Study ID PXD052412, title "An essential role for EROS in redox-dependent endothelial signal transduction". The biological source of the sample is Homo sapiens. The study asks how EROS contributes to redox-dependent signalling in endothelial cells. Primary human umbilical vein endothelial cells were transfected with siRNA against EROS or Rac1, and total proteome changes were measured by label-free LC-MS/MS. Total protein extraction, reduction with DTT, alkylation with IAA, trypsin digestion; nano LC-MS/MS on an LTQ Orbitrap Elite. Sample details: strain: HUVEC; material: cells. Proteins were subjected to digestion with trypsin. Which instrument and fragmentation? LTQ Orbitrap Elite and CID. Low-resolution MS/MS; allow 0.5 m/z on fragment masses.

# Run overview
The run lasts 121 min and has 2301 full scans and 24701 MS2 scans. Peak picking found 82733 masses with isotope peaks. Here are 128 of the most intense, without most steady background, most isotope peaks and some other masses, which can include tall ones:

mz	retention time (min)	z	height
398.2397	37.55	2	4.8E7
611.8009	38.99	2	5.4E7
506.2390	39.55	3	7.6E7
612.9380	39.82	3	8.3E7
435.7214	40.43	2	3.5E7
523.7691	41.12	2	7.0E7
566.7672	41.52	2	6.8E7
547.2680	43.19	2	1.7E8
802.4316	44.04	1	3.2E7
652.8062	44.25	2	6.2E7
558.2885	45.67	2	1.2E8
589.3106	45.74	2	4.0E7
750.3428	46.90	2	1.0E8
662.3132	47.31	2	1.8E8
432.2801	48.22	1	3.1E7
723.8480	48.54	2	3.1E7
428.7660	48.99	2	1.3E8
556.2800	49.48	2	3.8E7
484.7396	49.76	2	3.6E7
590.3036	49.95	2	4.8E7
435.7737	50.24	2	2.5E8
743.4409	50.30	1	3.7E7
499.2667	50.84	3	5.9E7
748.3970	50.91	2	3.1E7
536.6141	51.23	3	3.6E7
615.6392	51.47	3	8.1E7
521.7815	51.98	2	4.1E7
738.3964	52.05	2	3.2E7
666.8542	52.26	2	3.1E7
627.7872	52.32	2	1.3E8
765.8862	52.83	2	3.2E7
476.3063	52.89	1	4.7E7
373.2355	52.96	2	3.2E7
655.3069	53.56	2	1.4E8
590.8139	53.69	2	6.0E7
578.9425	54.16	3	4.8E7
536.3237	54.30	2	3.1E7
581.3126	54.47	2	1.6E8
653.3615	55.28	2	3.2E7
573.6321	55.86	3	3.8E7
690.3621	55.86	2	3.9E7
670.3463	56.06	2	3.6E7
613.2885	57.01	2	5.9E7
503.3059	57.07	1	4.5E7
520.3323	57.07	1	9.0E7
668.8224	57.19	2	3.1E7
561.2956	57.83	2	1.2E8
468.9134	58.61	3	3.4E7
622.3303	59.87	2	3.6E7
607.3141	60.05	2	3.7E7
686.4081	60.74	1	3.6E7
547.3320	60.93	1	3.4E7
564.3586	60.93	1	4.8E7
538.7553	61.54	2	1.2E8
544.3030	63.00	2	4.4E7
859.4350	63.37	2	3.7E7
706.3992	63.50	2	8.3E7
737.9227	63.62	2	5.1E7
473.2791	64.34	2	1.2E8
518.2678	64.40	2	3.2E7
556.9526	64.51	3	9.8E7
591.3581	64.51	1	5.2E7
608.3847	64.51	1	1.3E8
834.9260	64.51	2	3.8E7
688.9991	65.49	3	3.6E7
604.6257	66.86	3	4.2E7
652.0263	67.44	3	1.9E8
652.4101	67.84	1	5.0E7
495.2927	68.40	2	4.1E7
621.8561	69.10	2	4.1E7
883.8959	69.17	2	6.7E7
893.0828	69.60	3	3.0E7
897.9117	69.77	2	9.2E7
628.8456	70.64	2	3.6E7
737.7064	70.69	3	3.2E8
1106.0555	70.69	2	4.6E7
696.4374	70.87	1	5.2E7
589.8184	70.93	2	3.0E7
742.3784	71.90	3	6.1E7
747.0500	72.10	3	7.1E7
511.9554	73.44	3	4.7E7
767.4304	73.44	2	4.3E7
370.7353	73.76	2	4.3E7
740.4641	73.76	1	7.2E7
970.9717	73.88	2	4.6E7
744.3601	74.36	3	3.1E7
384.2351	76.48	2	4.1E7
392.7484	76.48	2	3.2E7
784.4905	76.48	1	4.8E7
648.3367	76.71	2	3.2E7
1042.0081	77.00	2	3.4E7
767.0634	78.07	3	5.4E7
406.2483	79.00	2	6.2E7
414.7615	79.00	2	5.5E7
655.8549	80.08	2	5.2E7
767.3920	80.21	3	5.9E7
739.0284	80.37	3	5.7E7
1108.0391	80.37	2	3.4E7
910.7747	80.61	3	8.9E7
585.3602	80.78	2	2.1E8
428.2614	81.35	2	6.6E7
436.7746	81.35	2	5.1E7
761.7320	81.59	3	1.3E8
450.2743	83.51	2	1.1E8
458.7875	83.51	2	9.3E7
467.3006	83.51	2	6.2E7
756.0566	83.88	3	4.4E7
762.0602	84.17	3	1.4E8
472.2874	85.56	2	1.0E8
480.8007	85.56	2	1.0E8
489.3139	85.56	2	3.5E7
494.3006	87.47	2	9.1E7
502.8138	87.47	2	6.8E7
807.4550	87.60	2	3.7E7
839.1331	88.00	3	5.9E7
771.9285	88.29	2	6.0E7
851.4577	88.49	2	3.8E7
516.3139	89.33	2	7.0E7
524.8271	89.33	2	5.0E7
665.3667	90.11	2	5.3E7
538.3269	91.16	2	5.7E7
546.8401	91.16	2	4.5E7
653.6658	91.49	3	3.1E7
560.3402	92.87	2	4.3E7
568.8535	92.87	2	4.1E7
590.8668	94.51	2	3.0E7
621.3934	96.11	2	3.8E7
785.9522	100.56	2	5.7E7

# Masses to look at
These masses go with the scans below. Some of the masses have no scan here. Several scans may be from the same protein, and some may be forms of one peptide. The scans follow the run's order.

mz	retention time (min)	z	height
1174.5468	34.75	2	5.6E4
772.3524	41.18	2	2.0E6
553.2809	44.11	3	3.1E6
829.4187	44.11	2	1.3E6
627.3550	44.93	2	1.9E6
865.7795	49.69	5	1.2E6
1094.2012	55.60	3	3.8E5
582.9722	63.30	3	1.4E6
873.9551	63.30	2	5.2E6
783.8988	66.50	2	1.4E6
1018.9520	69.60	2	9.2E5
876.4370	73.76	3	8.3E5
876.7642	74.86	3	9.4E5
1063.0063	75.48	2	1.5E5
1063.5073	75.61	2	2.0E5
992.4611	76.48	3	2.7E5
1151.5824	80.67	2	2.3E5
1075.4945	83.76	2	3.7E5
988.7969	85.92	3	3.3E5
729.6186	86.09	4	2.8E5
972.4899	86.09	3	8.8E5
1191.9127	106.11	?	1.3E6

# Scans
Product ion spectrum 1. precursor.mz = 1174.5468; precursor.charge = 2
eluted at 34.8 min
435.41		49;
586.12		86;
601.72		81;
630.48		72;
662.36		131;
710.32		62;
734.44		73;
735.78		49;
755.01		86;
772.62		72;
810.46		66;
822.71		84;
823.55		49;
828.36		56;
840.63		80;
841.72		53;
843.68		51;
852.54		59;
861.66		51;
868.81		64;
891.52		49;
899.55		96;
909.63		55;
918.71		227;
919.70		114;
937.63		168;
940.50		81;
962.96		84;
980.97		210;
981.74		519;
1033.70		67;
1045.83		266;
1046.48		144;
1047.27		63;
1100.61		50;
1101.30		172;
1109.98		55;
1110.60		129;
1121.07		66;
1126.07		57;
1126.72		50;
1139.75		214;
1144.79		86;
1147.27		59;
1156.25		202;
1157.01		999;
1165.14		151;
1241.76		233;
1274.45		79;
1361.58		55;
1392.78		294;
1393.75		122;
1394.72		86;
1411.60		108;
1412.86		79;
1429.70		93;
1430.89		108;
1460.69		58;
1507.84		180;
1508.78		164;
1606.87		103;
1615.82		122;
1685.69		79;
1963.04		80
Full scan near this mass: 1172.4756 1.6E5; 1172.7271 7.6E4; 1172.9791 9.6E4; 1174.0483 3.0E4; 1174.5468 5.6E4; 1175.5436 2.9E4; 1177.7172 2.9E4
Fragment matches:
- y6, 662.36
- y8 +KA, 861.66
- y9 +G, 918.71
- y10 +D, 1033.70
- y13 +TEE, 1392.78
- y14 +D, 1507.84
- y15 +V, 1606.87
- y18 2+ +PEK, 980.97
- y19 2+ +E, 1045.83
- b7, 840.63
- b12, 1429.70
- y20-H2O 2+, 1100.61
- b8-H2O, 937.63
- b12-H2O, 1411.60
- prec-H2O 2+, 1165.14
- b7 isotope, 841.72
- y9 isotope, 919.70
- y13 isotope, 1393.75
- y14 isotope, 1508.78
Putative IDs:
* EQEPEKVDTEEDGKAEVASEK as its M+1 isotope, confident

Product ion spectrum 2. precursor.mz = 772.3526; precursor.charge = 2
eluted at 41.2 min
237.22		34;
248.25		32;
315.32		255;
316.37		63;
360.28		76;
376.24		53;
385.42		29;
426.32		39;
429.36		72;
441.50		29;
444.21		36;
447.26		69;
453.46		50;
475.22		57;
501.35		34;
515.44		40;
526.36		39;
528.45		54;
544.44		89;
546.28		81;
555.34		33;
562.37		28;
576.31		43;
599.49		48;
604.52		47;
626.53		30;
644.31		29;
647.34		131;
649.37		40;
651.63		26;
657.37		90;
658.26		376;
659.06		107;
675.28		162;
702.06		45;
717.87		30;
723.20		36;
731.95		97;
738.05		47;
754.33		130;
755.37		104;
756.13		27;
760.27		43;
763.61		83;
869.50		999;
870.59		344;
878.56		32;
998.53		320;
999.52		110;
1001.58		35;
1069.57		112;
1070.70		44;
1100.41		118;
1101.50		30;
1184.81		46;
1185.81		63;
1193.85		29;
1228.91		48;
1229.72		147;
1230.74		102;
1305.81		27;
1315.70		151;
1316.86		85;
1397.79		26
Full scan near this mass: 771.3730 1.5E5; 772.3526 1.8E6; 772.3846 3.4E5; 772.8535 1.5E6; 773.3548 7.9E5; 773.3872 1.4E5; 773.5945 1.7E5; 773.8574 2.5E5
Fragment matches:
- y3 +PAK, 315.32
- y4 +E, 444.21
- y5 +A, 515.44
- y6 +E, 644.31
- y8 +PQ, 869.50
- y9 +E, 998.53
- y10 +A, 1069.57
- y12 +MD, 1315.70
- y12 2+, 658.26
- b3 +VEM, 360.28
- b4 +D, 475.22
- b5 +A, 546.28
- b6 +E, 675.28
- b10, 1100.41
- b11 +E, 1229.72
- b13 +PA, 1397.79
- b5-H2O, 528.45
- b6-H2O, 657.37
- a4, 447.26
- a6, 647.34
- b7-H2O or y7-H2O, 754.33
- prec-H2O 2+, 763.61
- y8 isotope, 870.59
- y9 isotope, 999.52
- y10 isotope, 1070.70
- b10 isotope, 1101.50
- b11 isotope, 1230.74
- y12 isotope, 1316.86
Putative IDs:
* VEMDAEPQEAEPAK, confident

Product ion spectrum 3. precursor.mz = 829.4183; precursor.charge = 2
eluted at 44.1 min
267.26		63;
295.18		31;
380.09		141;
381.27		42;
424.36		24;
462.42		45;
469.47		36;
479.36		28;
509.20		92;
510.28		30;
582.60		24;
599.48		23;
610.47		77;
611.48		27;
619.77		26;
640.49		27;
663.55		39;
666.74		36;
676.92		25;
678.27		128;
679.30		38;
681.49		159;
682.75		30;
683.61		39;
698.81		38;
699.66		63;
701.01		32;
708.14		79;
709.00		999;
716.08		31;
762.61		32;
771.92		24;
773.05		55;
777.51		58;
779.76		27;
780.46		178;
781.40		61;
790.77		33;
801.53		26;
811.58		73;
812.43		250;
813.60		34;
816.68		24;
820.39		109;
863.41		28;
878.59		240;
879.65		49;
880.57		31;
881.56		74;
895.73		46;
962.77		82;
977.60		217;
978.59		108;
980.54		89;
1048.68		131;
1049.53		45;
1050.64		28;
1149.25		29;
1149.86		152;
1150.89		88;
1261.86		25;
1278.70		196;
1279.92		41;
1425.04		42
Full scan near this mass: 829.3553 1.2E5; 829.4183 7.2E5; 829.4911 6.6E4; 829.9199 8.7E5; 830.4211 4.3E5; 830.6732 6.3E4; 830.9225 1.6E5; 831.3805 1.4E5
Fragment matches:
- y4, 462.42
- y6 +SE, 678.27
- y7 +V, 777.51
- y8 +T, 878.59
- y9 +V, 977.60
- y10 +A, 1048.68
- y11 +T, 1149.86
- y12 +E, 1278.70
- y14 2+ +EH, 773.05
- b3 +LEH, 380.09
- b4 +E, 509.20
- b5 +T, 610.47
- b6 +A, 681.49
- b7 +V, 780.46
- b8 +T, 881.56
- b9 +V, 980.54
- y12-NH3, 1261.86
- b7-H2O, 762.61
- b8-H2O, 863.41
- b9-H2O, 962.77
- prec-H2O 2+, 820.39
- b3 isotope, 381.27
- b4 isotope, 510.28
- b5 isotope, 611.48
- y6 isotope, 679.30
- b7 isotope, 781.40
- y8 isotope, 879.65
- y9 isotope, 978.59
- y11 isotope, 1150.89
Putative IDs:
* LEHETAVTVSEEVSK, confident

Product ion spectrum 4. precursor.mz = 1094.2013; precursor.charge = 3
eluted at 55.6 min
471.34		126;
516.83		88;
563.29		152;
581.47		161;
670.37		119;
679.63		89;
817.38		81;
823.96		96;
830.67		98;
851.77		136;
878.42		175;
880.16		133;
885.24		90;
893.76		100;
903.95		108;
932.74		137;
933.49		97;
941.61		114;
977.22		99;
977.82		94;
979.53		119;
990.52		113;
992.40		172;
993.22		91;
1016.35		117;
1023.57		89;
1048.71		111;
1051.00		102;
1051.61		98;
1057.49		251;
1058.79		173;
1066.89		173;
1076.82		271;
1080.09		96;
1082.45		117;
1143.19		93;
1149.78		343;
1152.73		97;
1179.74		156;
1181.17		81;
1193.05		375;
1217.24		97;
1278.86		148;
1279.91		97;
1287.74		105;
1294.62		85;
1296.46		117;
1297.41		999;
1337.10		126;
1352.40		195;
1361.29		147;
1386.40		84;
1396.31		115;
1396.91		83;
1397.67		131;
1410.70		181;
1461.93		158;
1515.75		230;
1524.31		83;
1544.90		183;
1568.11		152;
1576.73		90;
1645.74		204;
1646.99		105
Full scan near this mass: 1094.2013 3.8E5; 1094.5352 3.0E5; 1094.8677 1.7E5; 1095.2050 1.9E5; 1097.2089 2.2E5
Relative to scan 3, this peptide measures about 1622.76 Da heavier. Shared peaks include that scan's y8, y10, y11 and y12.
Fragment matches:
- y8, 878.42
- y10 +AV, 1048.71
- y11 +T, 1149.78
- y12 +E, 1278.86
- y14 +EH, 1544.90
- y16 2+ +KL, 893.76
- y19 2+ +N(deam)EE, 1080.09
- y23 2+, 1297.41
- y26 2+ +EAE, 1461.93
- y28 2+ +KT, 1576.73
- y28 3+, 1051.61
- b9, 1023.57
- b18 2+, 1066.89
- b20 2+ +TA, 1152.73
- b27 2+, 1524.31
- b28 2+ +S, 1568.11
- b4-NH3, 471.34
- b6-H2O, 670.37
- b21-H2O 2+, 1193.05
- y12 isotope, 1279.91
Putative IDs:
* EKTEAEPTHVN(deam)EEKLEHETAVTVSEEVSK, tentative
* EKTEAEPTHVNEEKLEHETAVTVSEEVSK as its M+1 isotope, doubtful
Deamidation and a 13C precursor both add about 1 Da.

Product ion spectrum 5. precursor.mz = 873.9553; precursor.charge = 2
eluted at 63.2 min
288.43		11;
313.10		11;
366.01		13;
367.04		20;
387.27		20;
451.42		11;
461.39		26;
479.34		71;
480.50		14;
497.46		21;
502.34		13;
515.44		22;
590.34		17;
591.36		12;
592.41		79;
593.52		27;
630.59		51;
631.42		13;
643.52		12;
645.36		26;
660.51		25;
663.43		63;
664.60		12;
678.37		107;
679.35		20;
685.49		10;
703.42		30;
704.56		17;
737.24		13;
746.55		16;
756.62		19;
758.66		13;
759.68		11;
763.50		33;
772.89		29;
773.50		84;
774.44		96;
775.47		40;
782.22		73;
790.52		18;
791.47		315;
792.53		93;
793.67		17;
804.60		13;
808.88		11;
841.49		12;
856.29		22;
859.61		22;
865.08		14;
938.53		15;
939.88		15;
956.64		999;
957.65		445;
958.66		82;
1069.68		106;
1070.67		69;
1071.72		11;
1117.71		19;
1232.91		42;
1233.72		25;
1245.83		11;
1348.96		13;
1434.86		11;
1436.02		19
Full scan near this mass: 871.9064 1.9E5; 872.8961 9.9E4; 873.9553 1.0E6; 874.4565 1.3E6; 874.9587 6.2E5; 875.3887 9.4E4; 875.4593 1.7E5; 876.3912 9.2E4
Fragment matches:
- y4, 502.34
- y5 +Q, 630.59
- y7 +TQ, 859.61
- y8 +P, 956.64
- y9 +I, 1069.68
- y13 2+, 782.22
- b5, 515.44
- b6 +Y, 678.37
- b7 +I, 791.47
- b5-H2O, 497.46
- b6-H2O, 660.51
- b7-H2O, 773.50
- b7-NH3, 774.44
- a7, 763.50
- y5 isotope, 631.42
- b6 isotope, 679.35
- b7-NH3 isotope, 775.47
- b7 isotope, 792.53
- y8 isotope, 957.65
- y9 isotope, 1070.67
Putative IDs:
* IAQSDYIPTQQDVLR, confident

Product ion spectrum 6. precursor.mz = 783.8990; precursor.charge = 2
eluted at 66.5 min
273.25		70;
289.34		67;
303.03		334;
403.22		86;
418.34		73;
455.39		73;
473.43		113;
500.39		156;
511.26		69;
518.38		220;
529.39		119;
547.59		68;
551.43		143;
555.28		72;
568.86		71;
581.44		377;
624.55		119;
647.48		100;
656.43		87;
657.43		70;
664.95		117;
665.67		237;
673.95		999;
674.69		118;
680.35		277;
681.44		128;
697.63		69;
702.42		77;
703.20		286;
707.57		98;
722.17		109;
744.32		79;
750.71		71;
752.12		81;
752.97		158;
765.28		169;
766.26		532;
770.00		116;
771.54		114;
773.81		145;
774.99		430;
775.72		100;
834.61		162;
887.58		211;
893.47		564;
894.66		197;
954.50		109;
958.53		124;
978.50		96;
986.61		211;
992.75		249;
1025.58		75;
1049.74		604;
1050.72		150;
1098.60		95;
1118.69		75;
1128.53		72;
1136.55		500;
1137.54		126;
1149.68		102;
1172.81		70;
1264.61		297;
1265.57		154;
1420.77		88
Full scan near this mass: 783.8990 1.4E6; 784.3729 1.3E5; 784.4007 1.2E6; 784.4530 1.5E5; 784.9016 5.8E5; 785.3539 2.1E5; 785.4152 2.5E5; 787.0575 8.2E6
Fragment matches:
- y2 +QR, 303.03
- y3 +D, 418.34
- y4 +Y, 581.44
- y5 +V, 680.35
- y7 +NV, 893.47
- y8 +V, 992.75
- y9 +G, 1049.74
- y10 +S, 1136.55
- y10 2+, 568.86
- y12 2+ +PL, 673.95
- y13 2+ +G, 702.42
- b5, 518.38
- b9, 887.58
- b10 +V, 986.61
- b11 +Y, 1149.68
- b12 +D, 1264.61
- y10-H2O, 1118.69
- b5-H2O, 500.39
- b7-H2O, 656.43
- b8-NH3, 771.54
- a4, 403.22
- prec-H2O 2+, 774.99
- y5 isotope, 681.44
- y7 isotope, 894.66
- y9 isotope, 1050.72
- y10 isotope, 1137.54
- b12 isotope, 1265.57
Putative IDs:
* YGPLSGVNVVYDQR, confident

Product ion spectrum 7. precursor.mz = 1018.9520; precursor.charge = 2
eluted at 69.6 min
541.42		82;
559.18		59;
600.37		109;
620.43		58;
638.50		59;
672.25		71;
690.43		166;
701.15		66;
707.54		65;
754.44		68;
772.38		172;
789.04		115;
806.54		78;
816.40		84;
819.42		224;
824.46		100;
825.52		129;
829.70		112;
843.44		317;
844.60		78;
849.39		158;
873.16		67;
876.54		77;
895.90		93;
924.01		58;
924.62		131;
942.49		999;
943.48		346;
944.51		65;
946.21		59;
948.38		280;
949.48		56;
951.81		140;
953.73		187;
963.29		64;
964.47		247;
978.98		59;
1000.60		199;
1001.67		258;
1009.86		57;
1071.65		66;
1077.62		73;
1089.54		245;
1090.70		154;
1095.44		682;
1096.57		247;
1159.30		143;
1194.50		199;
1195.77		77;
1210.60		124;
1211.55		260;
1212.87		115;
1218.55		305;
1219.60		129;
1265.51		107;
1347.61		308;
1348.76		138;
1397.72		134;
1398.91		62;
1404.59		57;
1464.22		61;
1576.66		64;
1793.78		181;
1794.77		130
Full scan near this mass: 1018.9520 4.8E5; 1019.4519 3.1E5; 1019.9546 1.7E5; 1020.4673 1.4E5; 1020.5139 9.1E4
Fragment matches:
- y7, 690.43
- y8 +E, 819.42
- y9 +E, 948.38
- y10 +F, 1095.44
- y11 +V, 1194.50
- y12 +A, 1265.51
- y18, 1793.78
- b6, 600.37
- b8 +TA, 772.38
- b9 +A, 843.44
- b10 +V, 942.49
- b11 +F, 1089.54
- b12 +E, 1218.55
- b13 +E, 1347.61
- b14 +G, 1404.59
- b16 +GD, 1576.66
- b16 2+, 789.04
- b18 2+ +VD, 895.90
- y7-H2O, 672.25
- b8-H2O, 754.44
- b9-H2O, 825.52
- b11-H2O, 1071.65
- b9 isotope, 844.60
- b10 isotope, 943.48
- y9 isotope, 949.48
- b11 isotope, 1090.70
- y10 isotope, 1096.57
- b12 isotope, 1219.60
- b13 isotope, 1348.76
- y18 isotope, 1794.77
Putative IDs:
* DKPSGDTAAVFEEGGDVDDL, confident

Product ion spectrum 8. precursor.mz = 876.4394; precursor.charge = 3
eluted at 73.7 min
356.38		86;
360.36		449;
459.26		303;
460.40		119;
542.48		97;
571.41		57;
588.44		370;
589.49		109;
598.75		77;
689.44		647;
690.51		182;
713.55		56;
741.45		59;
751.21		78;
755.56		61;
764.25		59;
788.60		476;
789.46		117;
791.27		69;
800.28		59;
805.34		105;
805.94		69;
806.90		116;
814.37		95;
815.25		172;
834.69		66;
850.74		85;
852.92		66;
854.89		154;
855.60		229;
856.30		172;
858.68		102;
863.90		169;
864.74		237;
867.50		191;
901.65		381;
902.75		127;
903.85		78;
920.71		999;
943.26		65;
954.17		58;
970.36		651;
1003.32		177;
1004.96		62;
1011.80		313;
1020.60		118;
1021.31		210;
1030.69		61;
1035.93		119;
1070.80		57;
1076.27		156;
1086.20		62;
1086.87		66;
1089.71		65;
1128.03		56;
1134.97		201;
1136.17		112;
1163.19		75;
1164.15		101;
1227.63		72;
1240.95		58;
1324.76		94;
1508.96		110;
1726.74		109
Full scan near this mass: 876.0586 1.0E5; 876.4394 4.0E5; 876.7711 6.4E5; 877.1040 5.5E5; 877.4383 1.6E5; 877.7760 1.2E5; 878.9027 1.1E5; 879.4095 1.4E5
Fragment matches:
- y3 +GQR, 360.36
- y4 +V, 459.26
- y5 +E, 588.44
- y6 +T, 689.44
- y7 +V, 788.60
- y8 +I, 901.65
- b4, 356.38
- b17 2+, 863.90
- b18 2+ +I, 920.71
- b19 2+ +V, 970.36
- b20 2+ +T, 1020.60
- b22 2+ +EV, 1134.97
- b23 2+ +G, 1163.19
- y5-NH3, 571.41
- b20-H2O 2+, 1011.80
- b21-H2O 2+, 1076.27
- y4 isotope, 460.40
- y5 isotope, 589.49
- y6 isotope, 690.51
- y7 isotope, 789.46
- y8 isotope, 902.75
Putative IDs:
* GALNGQGALNSQEEEEVIVTEVGQR, fairly confident

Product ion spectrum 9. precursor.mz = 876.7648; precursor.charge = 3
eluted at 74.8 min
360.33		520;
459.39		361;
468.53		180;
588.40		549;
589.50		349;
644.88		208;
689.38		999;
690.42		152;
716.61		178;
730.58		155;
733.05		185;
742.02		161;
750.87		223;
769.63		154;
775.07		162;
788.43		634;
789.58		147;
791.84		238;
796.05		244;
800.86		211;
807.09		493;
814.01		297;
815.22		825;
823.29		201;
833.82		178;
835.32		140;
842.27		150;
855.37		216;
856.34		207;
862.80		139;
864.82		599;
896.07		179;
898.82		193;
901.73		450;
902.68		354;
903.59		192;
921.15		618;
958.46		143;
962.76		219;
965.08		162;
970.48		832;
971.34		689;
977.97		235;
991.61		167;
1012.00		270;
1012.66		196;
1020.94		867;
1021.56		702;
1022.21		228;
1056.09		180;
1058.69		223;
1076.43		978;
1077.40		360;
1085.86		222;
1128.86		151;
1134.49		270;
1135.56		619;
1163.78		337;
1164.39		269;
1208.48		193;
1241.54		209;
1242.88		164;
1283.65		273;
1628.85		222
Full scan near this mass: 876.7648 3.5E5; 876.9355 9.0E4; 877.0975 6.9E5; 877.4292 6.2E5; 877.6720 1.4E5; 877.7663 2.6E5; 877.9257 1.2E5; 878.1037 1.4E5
Compared with scan 8, the neutral mass is about 0.98 Da heavier. The peaks in common include that scan's b19 2+, b20 2+, y3, y4, y5, y6, y7 and y8.
Fragment matches:
- y3 +GQR, 360.33
- y4 +V, 459.39
- y5 +E, 588.40
- y6 +T, 689.38
- y7 +V, 788.43
- y8 +I, 901.73
- y14 2+, 823.29
- b13, 1241.54
- b16 +EEE, 1628.85
- b16 2+, 815.22
- b17 2+ +V, 864.82
- b18 2+ +I, 921.15
- b19 2+ +V, 970.48
- b20 2+ +T, 1020.94
- b21 2+ +E, 1085.86
- b23 2+ +VG, 1163.78
- y14-H2O 2+, 814.01
- y6 isotope, 690.42
- y7 isotope, 789.58
Putative IDs:
* GALN(deam)GQGALNSQEEEEVIVTEVGQR, tentative
* GALNGQGALNSQ(deam)EEEEVIVTEVGQR, doubtful
* GALNGQGALN(deam)SQEEEEVIVTEVGQR, doubtful
The fragments leave the site open.

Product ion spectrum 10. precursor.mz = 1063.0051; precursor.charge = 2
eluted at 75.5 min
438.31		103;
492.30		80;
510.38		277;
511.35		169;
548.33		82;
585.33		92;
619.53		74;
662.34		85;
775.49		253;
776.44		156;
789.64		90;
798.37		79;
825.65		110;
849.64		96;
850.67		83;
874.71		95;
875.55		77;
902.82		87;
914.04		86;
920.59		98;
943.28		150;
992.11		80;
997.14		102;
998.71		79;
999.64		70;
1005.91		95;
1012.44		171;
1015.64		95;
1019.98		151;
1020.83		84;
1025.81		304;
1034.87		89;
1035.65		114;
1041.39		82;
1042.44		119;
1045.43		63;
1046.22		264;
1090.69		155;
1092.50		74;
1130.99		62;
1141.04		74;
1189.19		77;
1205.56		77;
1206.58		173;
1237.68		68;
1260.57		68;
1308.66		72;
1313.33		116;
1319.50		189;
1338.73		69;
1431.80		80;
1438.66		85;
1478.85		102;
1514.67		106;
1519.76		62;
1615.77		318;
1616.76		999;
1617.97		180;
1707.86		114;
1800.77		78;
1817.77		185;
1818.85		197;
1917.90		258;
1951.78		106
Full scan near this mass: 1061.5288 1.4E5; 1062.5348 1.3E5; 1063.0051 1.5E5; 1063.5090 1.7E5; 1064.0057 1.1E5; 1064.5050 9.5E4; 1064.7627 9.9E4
Fragment matches:
- y4, 548.33
- y5 +N, 662.34
- y6 +L, 775.49
- y9 +SLD, 1090.69
- y10 +D, 1205.56
- y12 +IL, 1431.80
- y14 +PS, 1615.77
- y16 +SD, 1817.77
- b5, 510.38
- b9, 920.59
- b10 +D, 1035.65
- y16-NH3, 1800.77
- b5-H2O, 492.30
- b8-H2O or b15 2+, 789.64
- y6 isotope, 776.44
- y16 isotope, 1818.85
Putative IDs:
* HAVSDPSILDSLDLNEDER, fairly confident

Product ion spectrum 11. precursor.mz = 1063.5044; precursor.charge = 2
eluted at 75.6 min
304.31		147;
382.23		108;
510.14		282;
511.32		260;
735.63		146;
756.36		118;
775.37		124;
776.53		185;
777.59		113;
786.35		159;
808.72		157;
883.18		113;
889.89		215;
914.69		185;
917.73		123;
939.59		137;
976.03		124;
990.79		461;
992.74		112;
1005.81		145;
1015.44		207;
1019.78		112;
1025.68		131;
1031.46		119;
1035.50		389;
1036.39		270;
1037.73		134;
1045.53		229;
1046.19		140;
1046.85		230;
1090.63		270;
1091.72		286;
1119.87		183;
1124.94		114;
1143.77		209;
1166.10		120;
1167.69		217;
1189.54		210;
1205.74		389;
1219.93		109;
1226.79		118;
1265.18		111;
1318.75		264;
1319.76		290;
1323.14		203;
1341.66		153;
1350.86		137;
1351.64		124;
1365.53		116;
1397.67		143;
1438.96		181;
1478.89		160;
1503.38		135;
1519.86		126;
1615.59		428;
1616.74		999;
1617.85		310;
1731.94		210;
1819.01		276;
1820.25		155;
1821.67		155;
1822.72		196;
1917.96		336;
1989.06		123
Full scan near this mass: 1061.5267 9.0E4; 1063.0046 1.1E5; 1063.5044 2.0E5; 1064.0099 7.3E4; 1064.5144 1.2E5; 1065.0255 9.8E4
Fragment matches:
- y2 +ER, 304.31
- y6, 775.37
- y9 +SLD, 1090.63
- y10 +D, 1205.74
- y11 +L, 1318.75
- y14 +PSI, 1615.59
- y14 2+, 808.72
- b5, 510.14
- b10, 1035.50
- b13 +SLD, 1350.86
- b17, 1821.67
- b18 2+ +E, 976.03
- b10 isotope, 1036.39
- b17 isotope, 1822.72
Putative IDs:
* HAVSDPSILDSLDLNEDER as its M+1 isotope, doubtful

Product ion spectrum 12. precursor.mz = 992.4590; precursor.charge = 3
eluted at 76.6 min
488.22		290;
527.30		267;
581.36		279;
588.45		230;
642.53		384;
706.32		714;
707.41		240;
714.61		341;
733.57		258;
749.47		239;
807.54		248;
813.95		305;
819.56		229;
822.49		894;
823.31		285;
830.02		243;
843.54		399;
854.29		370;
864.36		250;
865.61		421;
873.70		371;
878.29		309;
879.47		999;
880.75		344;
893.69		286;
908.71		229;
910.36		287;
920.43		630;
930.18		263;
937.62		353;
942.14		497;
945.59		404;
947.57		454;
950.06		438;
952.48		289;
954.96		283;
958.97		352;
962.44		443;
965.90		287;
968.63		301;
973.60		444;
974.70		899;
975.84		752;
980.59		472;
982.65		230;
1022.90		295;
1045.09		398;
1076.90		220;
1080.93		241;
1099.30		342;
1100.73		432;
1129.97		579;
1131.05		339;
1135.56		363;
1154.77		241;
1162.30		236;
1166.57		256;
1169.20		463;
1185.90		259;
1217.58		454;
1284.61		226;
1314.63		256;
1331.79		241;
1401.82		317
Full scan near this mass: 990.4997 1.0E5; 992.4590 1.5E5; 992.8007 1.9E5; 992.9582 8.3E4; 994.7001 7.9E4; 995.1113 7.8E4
Fragment matches:
- y6, 706.32
- y7 +L, 819.56
- y8 +Q, 947.57
- y10 2+ +EV, 588.45
- y17 2+, 945.59
- b9, 973.60
- b11 +LM, 1217.58
- b12 +N, 1331.79
- b18 2+, 965.90
- b21 2+ +VQL, 1135.56
- b12-NH3, 1314.63
- y6 isotope, 707.41
Putative IDs:
* FVPAENDSILMNPAQ(deam)DGEVQLSQNDDK, doubtful
* FVPAENDSILMN(deam)PAQDGEVQLSQNDDK, doubtful
The fragments leave the site open.

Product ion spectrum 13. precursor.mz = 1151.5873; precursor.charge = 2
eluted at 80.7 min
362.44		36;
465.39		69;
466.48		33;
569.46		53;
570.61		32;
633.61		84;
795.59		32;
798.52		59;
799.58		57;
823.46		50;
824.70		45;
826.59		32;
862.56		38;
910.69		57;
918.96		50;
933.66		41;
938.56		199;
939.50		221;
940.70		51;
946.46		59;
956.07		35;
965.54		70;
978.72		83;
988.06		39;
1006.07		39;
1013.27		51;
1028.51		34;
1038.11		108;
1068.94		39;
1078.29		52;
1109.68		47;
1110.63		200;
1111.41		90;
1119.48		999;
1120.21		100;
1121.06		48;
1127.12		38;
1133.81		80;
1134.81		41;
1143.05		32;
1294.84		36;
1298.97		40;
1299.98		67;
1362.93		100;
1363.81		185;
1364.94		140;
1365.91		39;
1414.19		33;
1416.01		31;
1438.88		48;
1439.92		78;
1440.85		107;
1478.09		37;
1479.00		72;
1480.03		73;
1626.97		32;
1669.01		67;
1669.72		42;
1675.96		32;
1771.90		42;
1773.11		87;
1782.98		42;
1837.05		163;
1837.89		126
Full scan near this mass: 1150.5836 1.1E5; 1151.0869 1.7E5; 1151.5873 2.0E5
Fragment matches: -
Putative IDs: unassigned

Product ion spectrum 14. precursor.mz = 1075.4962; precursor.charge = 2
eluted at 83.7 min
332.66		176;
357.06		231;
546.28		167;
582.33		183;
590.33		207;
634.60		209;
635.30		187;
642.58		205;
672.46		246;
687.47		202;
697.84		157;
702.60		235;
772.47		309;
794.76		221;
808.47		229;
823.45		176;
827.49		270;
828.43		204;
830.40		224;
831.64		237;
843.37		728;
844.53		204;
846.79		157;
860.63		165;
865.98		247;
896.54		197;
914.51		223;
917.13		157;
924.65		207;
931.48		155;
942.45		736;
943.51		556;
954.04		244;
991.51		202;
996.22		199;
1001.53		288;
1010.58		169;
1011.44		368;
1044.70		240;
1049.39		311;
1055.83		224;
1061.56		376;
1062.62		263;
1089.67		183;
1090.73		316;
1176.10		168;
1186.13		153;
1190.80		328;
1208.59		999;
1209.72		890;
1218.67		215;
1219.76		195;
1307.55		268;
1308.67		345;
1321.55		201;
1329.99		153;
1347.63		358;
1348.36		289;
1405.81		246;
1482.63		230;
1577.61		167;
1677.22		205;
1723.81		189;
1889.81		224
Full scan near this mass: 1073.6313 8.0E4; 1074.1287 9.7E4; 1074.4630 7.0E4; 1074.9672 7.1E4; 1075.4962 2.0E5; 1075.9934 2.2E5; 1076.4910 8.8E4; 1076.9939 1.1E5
Relative to scan 7, the neutral mass is about 113.09 Da heavier. The peaks in common include scan 7's b8, b9, b10, b11, b12 and b13. Shifted by that mass: scan 7's y9 to 1061.56 (y10 here), y10 to 1208.59 (y11 here), y11 to 1307.55 (y12 here).
Fragment matches:
- y10, 1061.56
- y11 +F, 1208.59
- y12 +V, 1307.55
- b8, 772.47
- b9 +A, 843.37
- b10 +V, 942.45
- b11 +F, 1089.67
- b12 +E, 1218.67
- b13 +E, 1347.63
- b6-H2O, 582.33
- a10 or y9-H2O, 914.51
- b9 isotope, 844.53
- b10 isotope, 943.51
- y10 isotope, 1062.62
- y11 isotope, 1209.72
- b12 isotope, 1219.76
Putative IDs:
* DKPSGDTAAVFEEGGDVDDLL, fairly confident

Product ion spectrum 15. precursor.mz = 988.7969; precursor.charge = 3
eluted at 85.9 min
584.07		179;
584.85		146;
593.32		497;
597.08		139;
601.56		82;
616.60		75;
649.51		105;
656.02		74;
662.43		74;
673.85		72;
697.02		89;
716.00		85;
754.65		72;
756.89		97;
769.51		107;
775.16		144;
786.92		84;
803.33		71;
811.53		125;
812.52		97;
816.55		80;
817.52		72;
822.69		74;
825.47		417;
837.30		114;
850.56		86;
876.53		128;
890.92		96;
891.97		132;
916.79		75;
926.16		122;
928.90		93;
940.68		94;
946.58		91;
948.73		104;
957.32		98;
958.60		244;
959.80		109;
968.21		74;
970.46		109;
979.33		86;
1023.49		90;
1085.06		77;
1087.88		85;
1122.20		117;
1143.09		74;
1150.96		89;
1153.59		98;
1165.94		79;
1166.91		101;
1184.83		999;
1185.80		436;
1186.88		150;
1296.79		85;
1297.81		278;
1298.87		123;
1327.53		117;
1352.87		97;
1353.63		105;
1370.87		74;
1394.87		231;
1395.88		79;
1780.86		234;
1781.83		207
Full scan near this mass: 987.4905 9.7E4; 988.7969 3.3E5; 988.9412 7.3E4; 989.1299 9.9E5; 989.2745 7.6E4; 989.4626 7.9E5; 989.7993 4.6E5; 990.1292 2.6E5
Fragment matches:
- y5, 616.60
- y9, 1087.88
- y10 +P, 1184.83
- y11 +I, 1297.81
- y11 2+, 649.51
- y16 2+, 958.60
- b13, 1394.87
- b16 +SWI, 1780.86
- b16 2+, 890.92
- b24 2+, 1352.87
- b15-H2O 2+, 825.47
- y10 isotope, 1185.80
- y11 isotope, 1298.87
- b13 isotope, 1395.88
- b16 isotope, 1781.83
Putative IDs:
* VEMGTSSQNDVDMSWIPQETLNQINK, fairly confident

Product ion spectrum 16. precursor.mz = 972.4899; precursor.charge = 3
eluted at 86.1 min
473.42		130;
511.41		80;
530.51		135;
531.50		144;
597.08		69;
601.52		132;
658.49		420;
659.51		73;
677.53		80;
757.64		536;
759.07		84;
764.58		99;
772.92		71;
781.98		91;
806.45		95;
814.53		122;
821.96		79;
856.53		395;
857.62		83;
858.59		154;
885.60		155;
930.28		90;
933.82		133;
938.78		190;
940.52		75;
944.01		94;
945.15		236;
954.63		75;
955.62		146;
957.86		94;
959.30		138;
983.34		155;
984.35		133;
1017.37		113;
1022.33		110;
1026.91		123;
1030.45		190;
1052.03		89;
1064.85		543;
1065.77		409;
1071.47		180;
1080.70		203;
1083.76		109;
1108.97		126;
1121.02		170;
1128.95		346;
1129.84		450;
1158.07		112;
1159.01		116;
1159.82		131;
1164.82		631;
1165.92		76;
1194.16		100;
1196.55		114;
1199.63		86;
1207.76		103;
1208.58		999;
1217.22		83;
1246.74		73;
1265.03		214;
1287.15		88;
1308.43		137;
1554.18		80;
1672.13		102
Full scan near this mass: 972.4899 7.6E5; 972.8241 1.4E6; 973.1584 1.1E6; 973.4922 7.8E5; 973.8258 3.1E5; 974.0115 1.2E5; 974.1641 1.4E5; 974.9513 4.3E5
Fragment matches:
- y5, 473.42
- y6 +G, 530.51
- y7 +A, 601.52
- y8 +G, 658.49
- y9 +V, 757.64
- y10 +V, 856.53
- y11 +V, 955.62
- y12 +A, 1026.91
- y20 2+, 983.34
- y21 2+ +Y, 1064.85
- y22 2+ +Q, 1128.95
- y24 2+ +SA, 1207.76
- b12, 1246.74
- b15 2+ +DHE, 814.53
- b21 2+, 1129.84
- b22 2+ +G, 1158.07
- b19 2+ or b10-H2O, 1030.45
- y8 isotope, 659.51
- y10 isotope, 857.62
Putative IDs:
* VSDSISAQYPVVDHEFDAVVVGAGGAGLR, confident

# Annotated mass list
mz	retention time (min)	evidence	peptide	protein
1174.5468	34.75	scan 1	EQEPEKVDTEEDGKAEVASEK as its M+1 isotope	AKAP12
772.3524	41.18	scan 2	VEMDAEPQEAEPAK	AKAP12
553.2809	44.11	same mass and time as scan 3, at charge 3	LEHETAVTVSEEVSK	AKAP12
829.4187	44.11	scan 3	LEHETAVTVSEEVSK	AKAP12
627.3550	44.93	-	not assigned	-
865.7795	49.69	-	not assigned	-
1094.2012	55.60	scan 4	EKTEAEPTHVN(deam)EEKLEHETAVTVSEEVSK (uncertain)	AKAP12, if the peptide is right
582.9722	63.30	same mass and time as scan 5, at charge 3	IAQSDYIPTQQDVLR	GNAI2
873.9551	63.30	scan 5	IAQSDYIPTQQDVLR	GNAI2
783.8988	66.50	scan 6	YGPLSGVNVVYDQR	TRA2A
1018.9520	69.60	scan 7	DKPSGDTAAVFEEGGDVDDL	XRCC5
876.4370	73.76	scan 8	GALNGQGALNSQEEEEVIVTEVGQR	AKAP12
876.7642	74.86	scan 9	GALN(deam)GQGALNSQEEEEVIVTEVGQR (site uncertain)	AKAP12
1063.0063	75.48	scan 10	HAVSDPSILDSLDLNEDER	EIF2S1
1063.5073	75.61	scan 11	HAVSDPSILDSLDLNEDER as its M+1 isotope (only a guess)	EIF2S1, if the peptide is right
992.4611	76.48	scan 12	FVPAENDSILMNPAQ(deam)DGEVQLSQNDDK (only a guess)	TP53BP1, if the peptide is right
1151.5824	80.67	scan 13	not assigned	-
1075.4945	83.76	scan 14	DKPSGDTAAVFEEGGDVDDLL	XRCC5
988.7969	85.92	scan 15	VEMGTSSQNDVDMSWIPQETLNQINK	-
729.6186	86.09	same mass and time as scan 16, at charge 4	VSDSISAQYPVVDHEFDAVVVGAGGAGLR	SDHA
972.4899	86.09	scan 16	VSDSISAQYPVVDHEFDAVVVGAGGAGLR	SDHA
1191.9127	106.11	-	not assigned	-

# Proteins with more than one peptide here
- Scans 1, 2, 3, 8 and 9: 4 peptides of A-kinase anchor protein 12 (AKAP12, Q02952). These scans cover residues 86-110, 329-349, 448-461 and 1358-1372 of its 1782 residues. Scan 4 may belong here too.
- Scans 7 and 14: 2 peptides of X-ray repair cross-complementing protein 5 (XRCC5, P13010). These scans cover residues 709-729 of its 732 residues.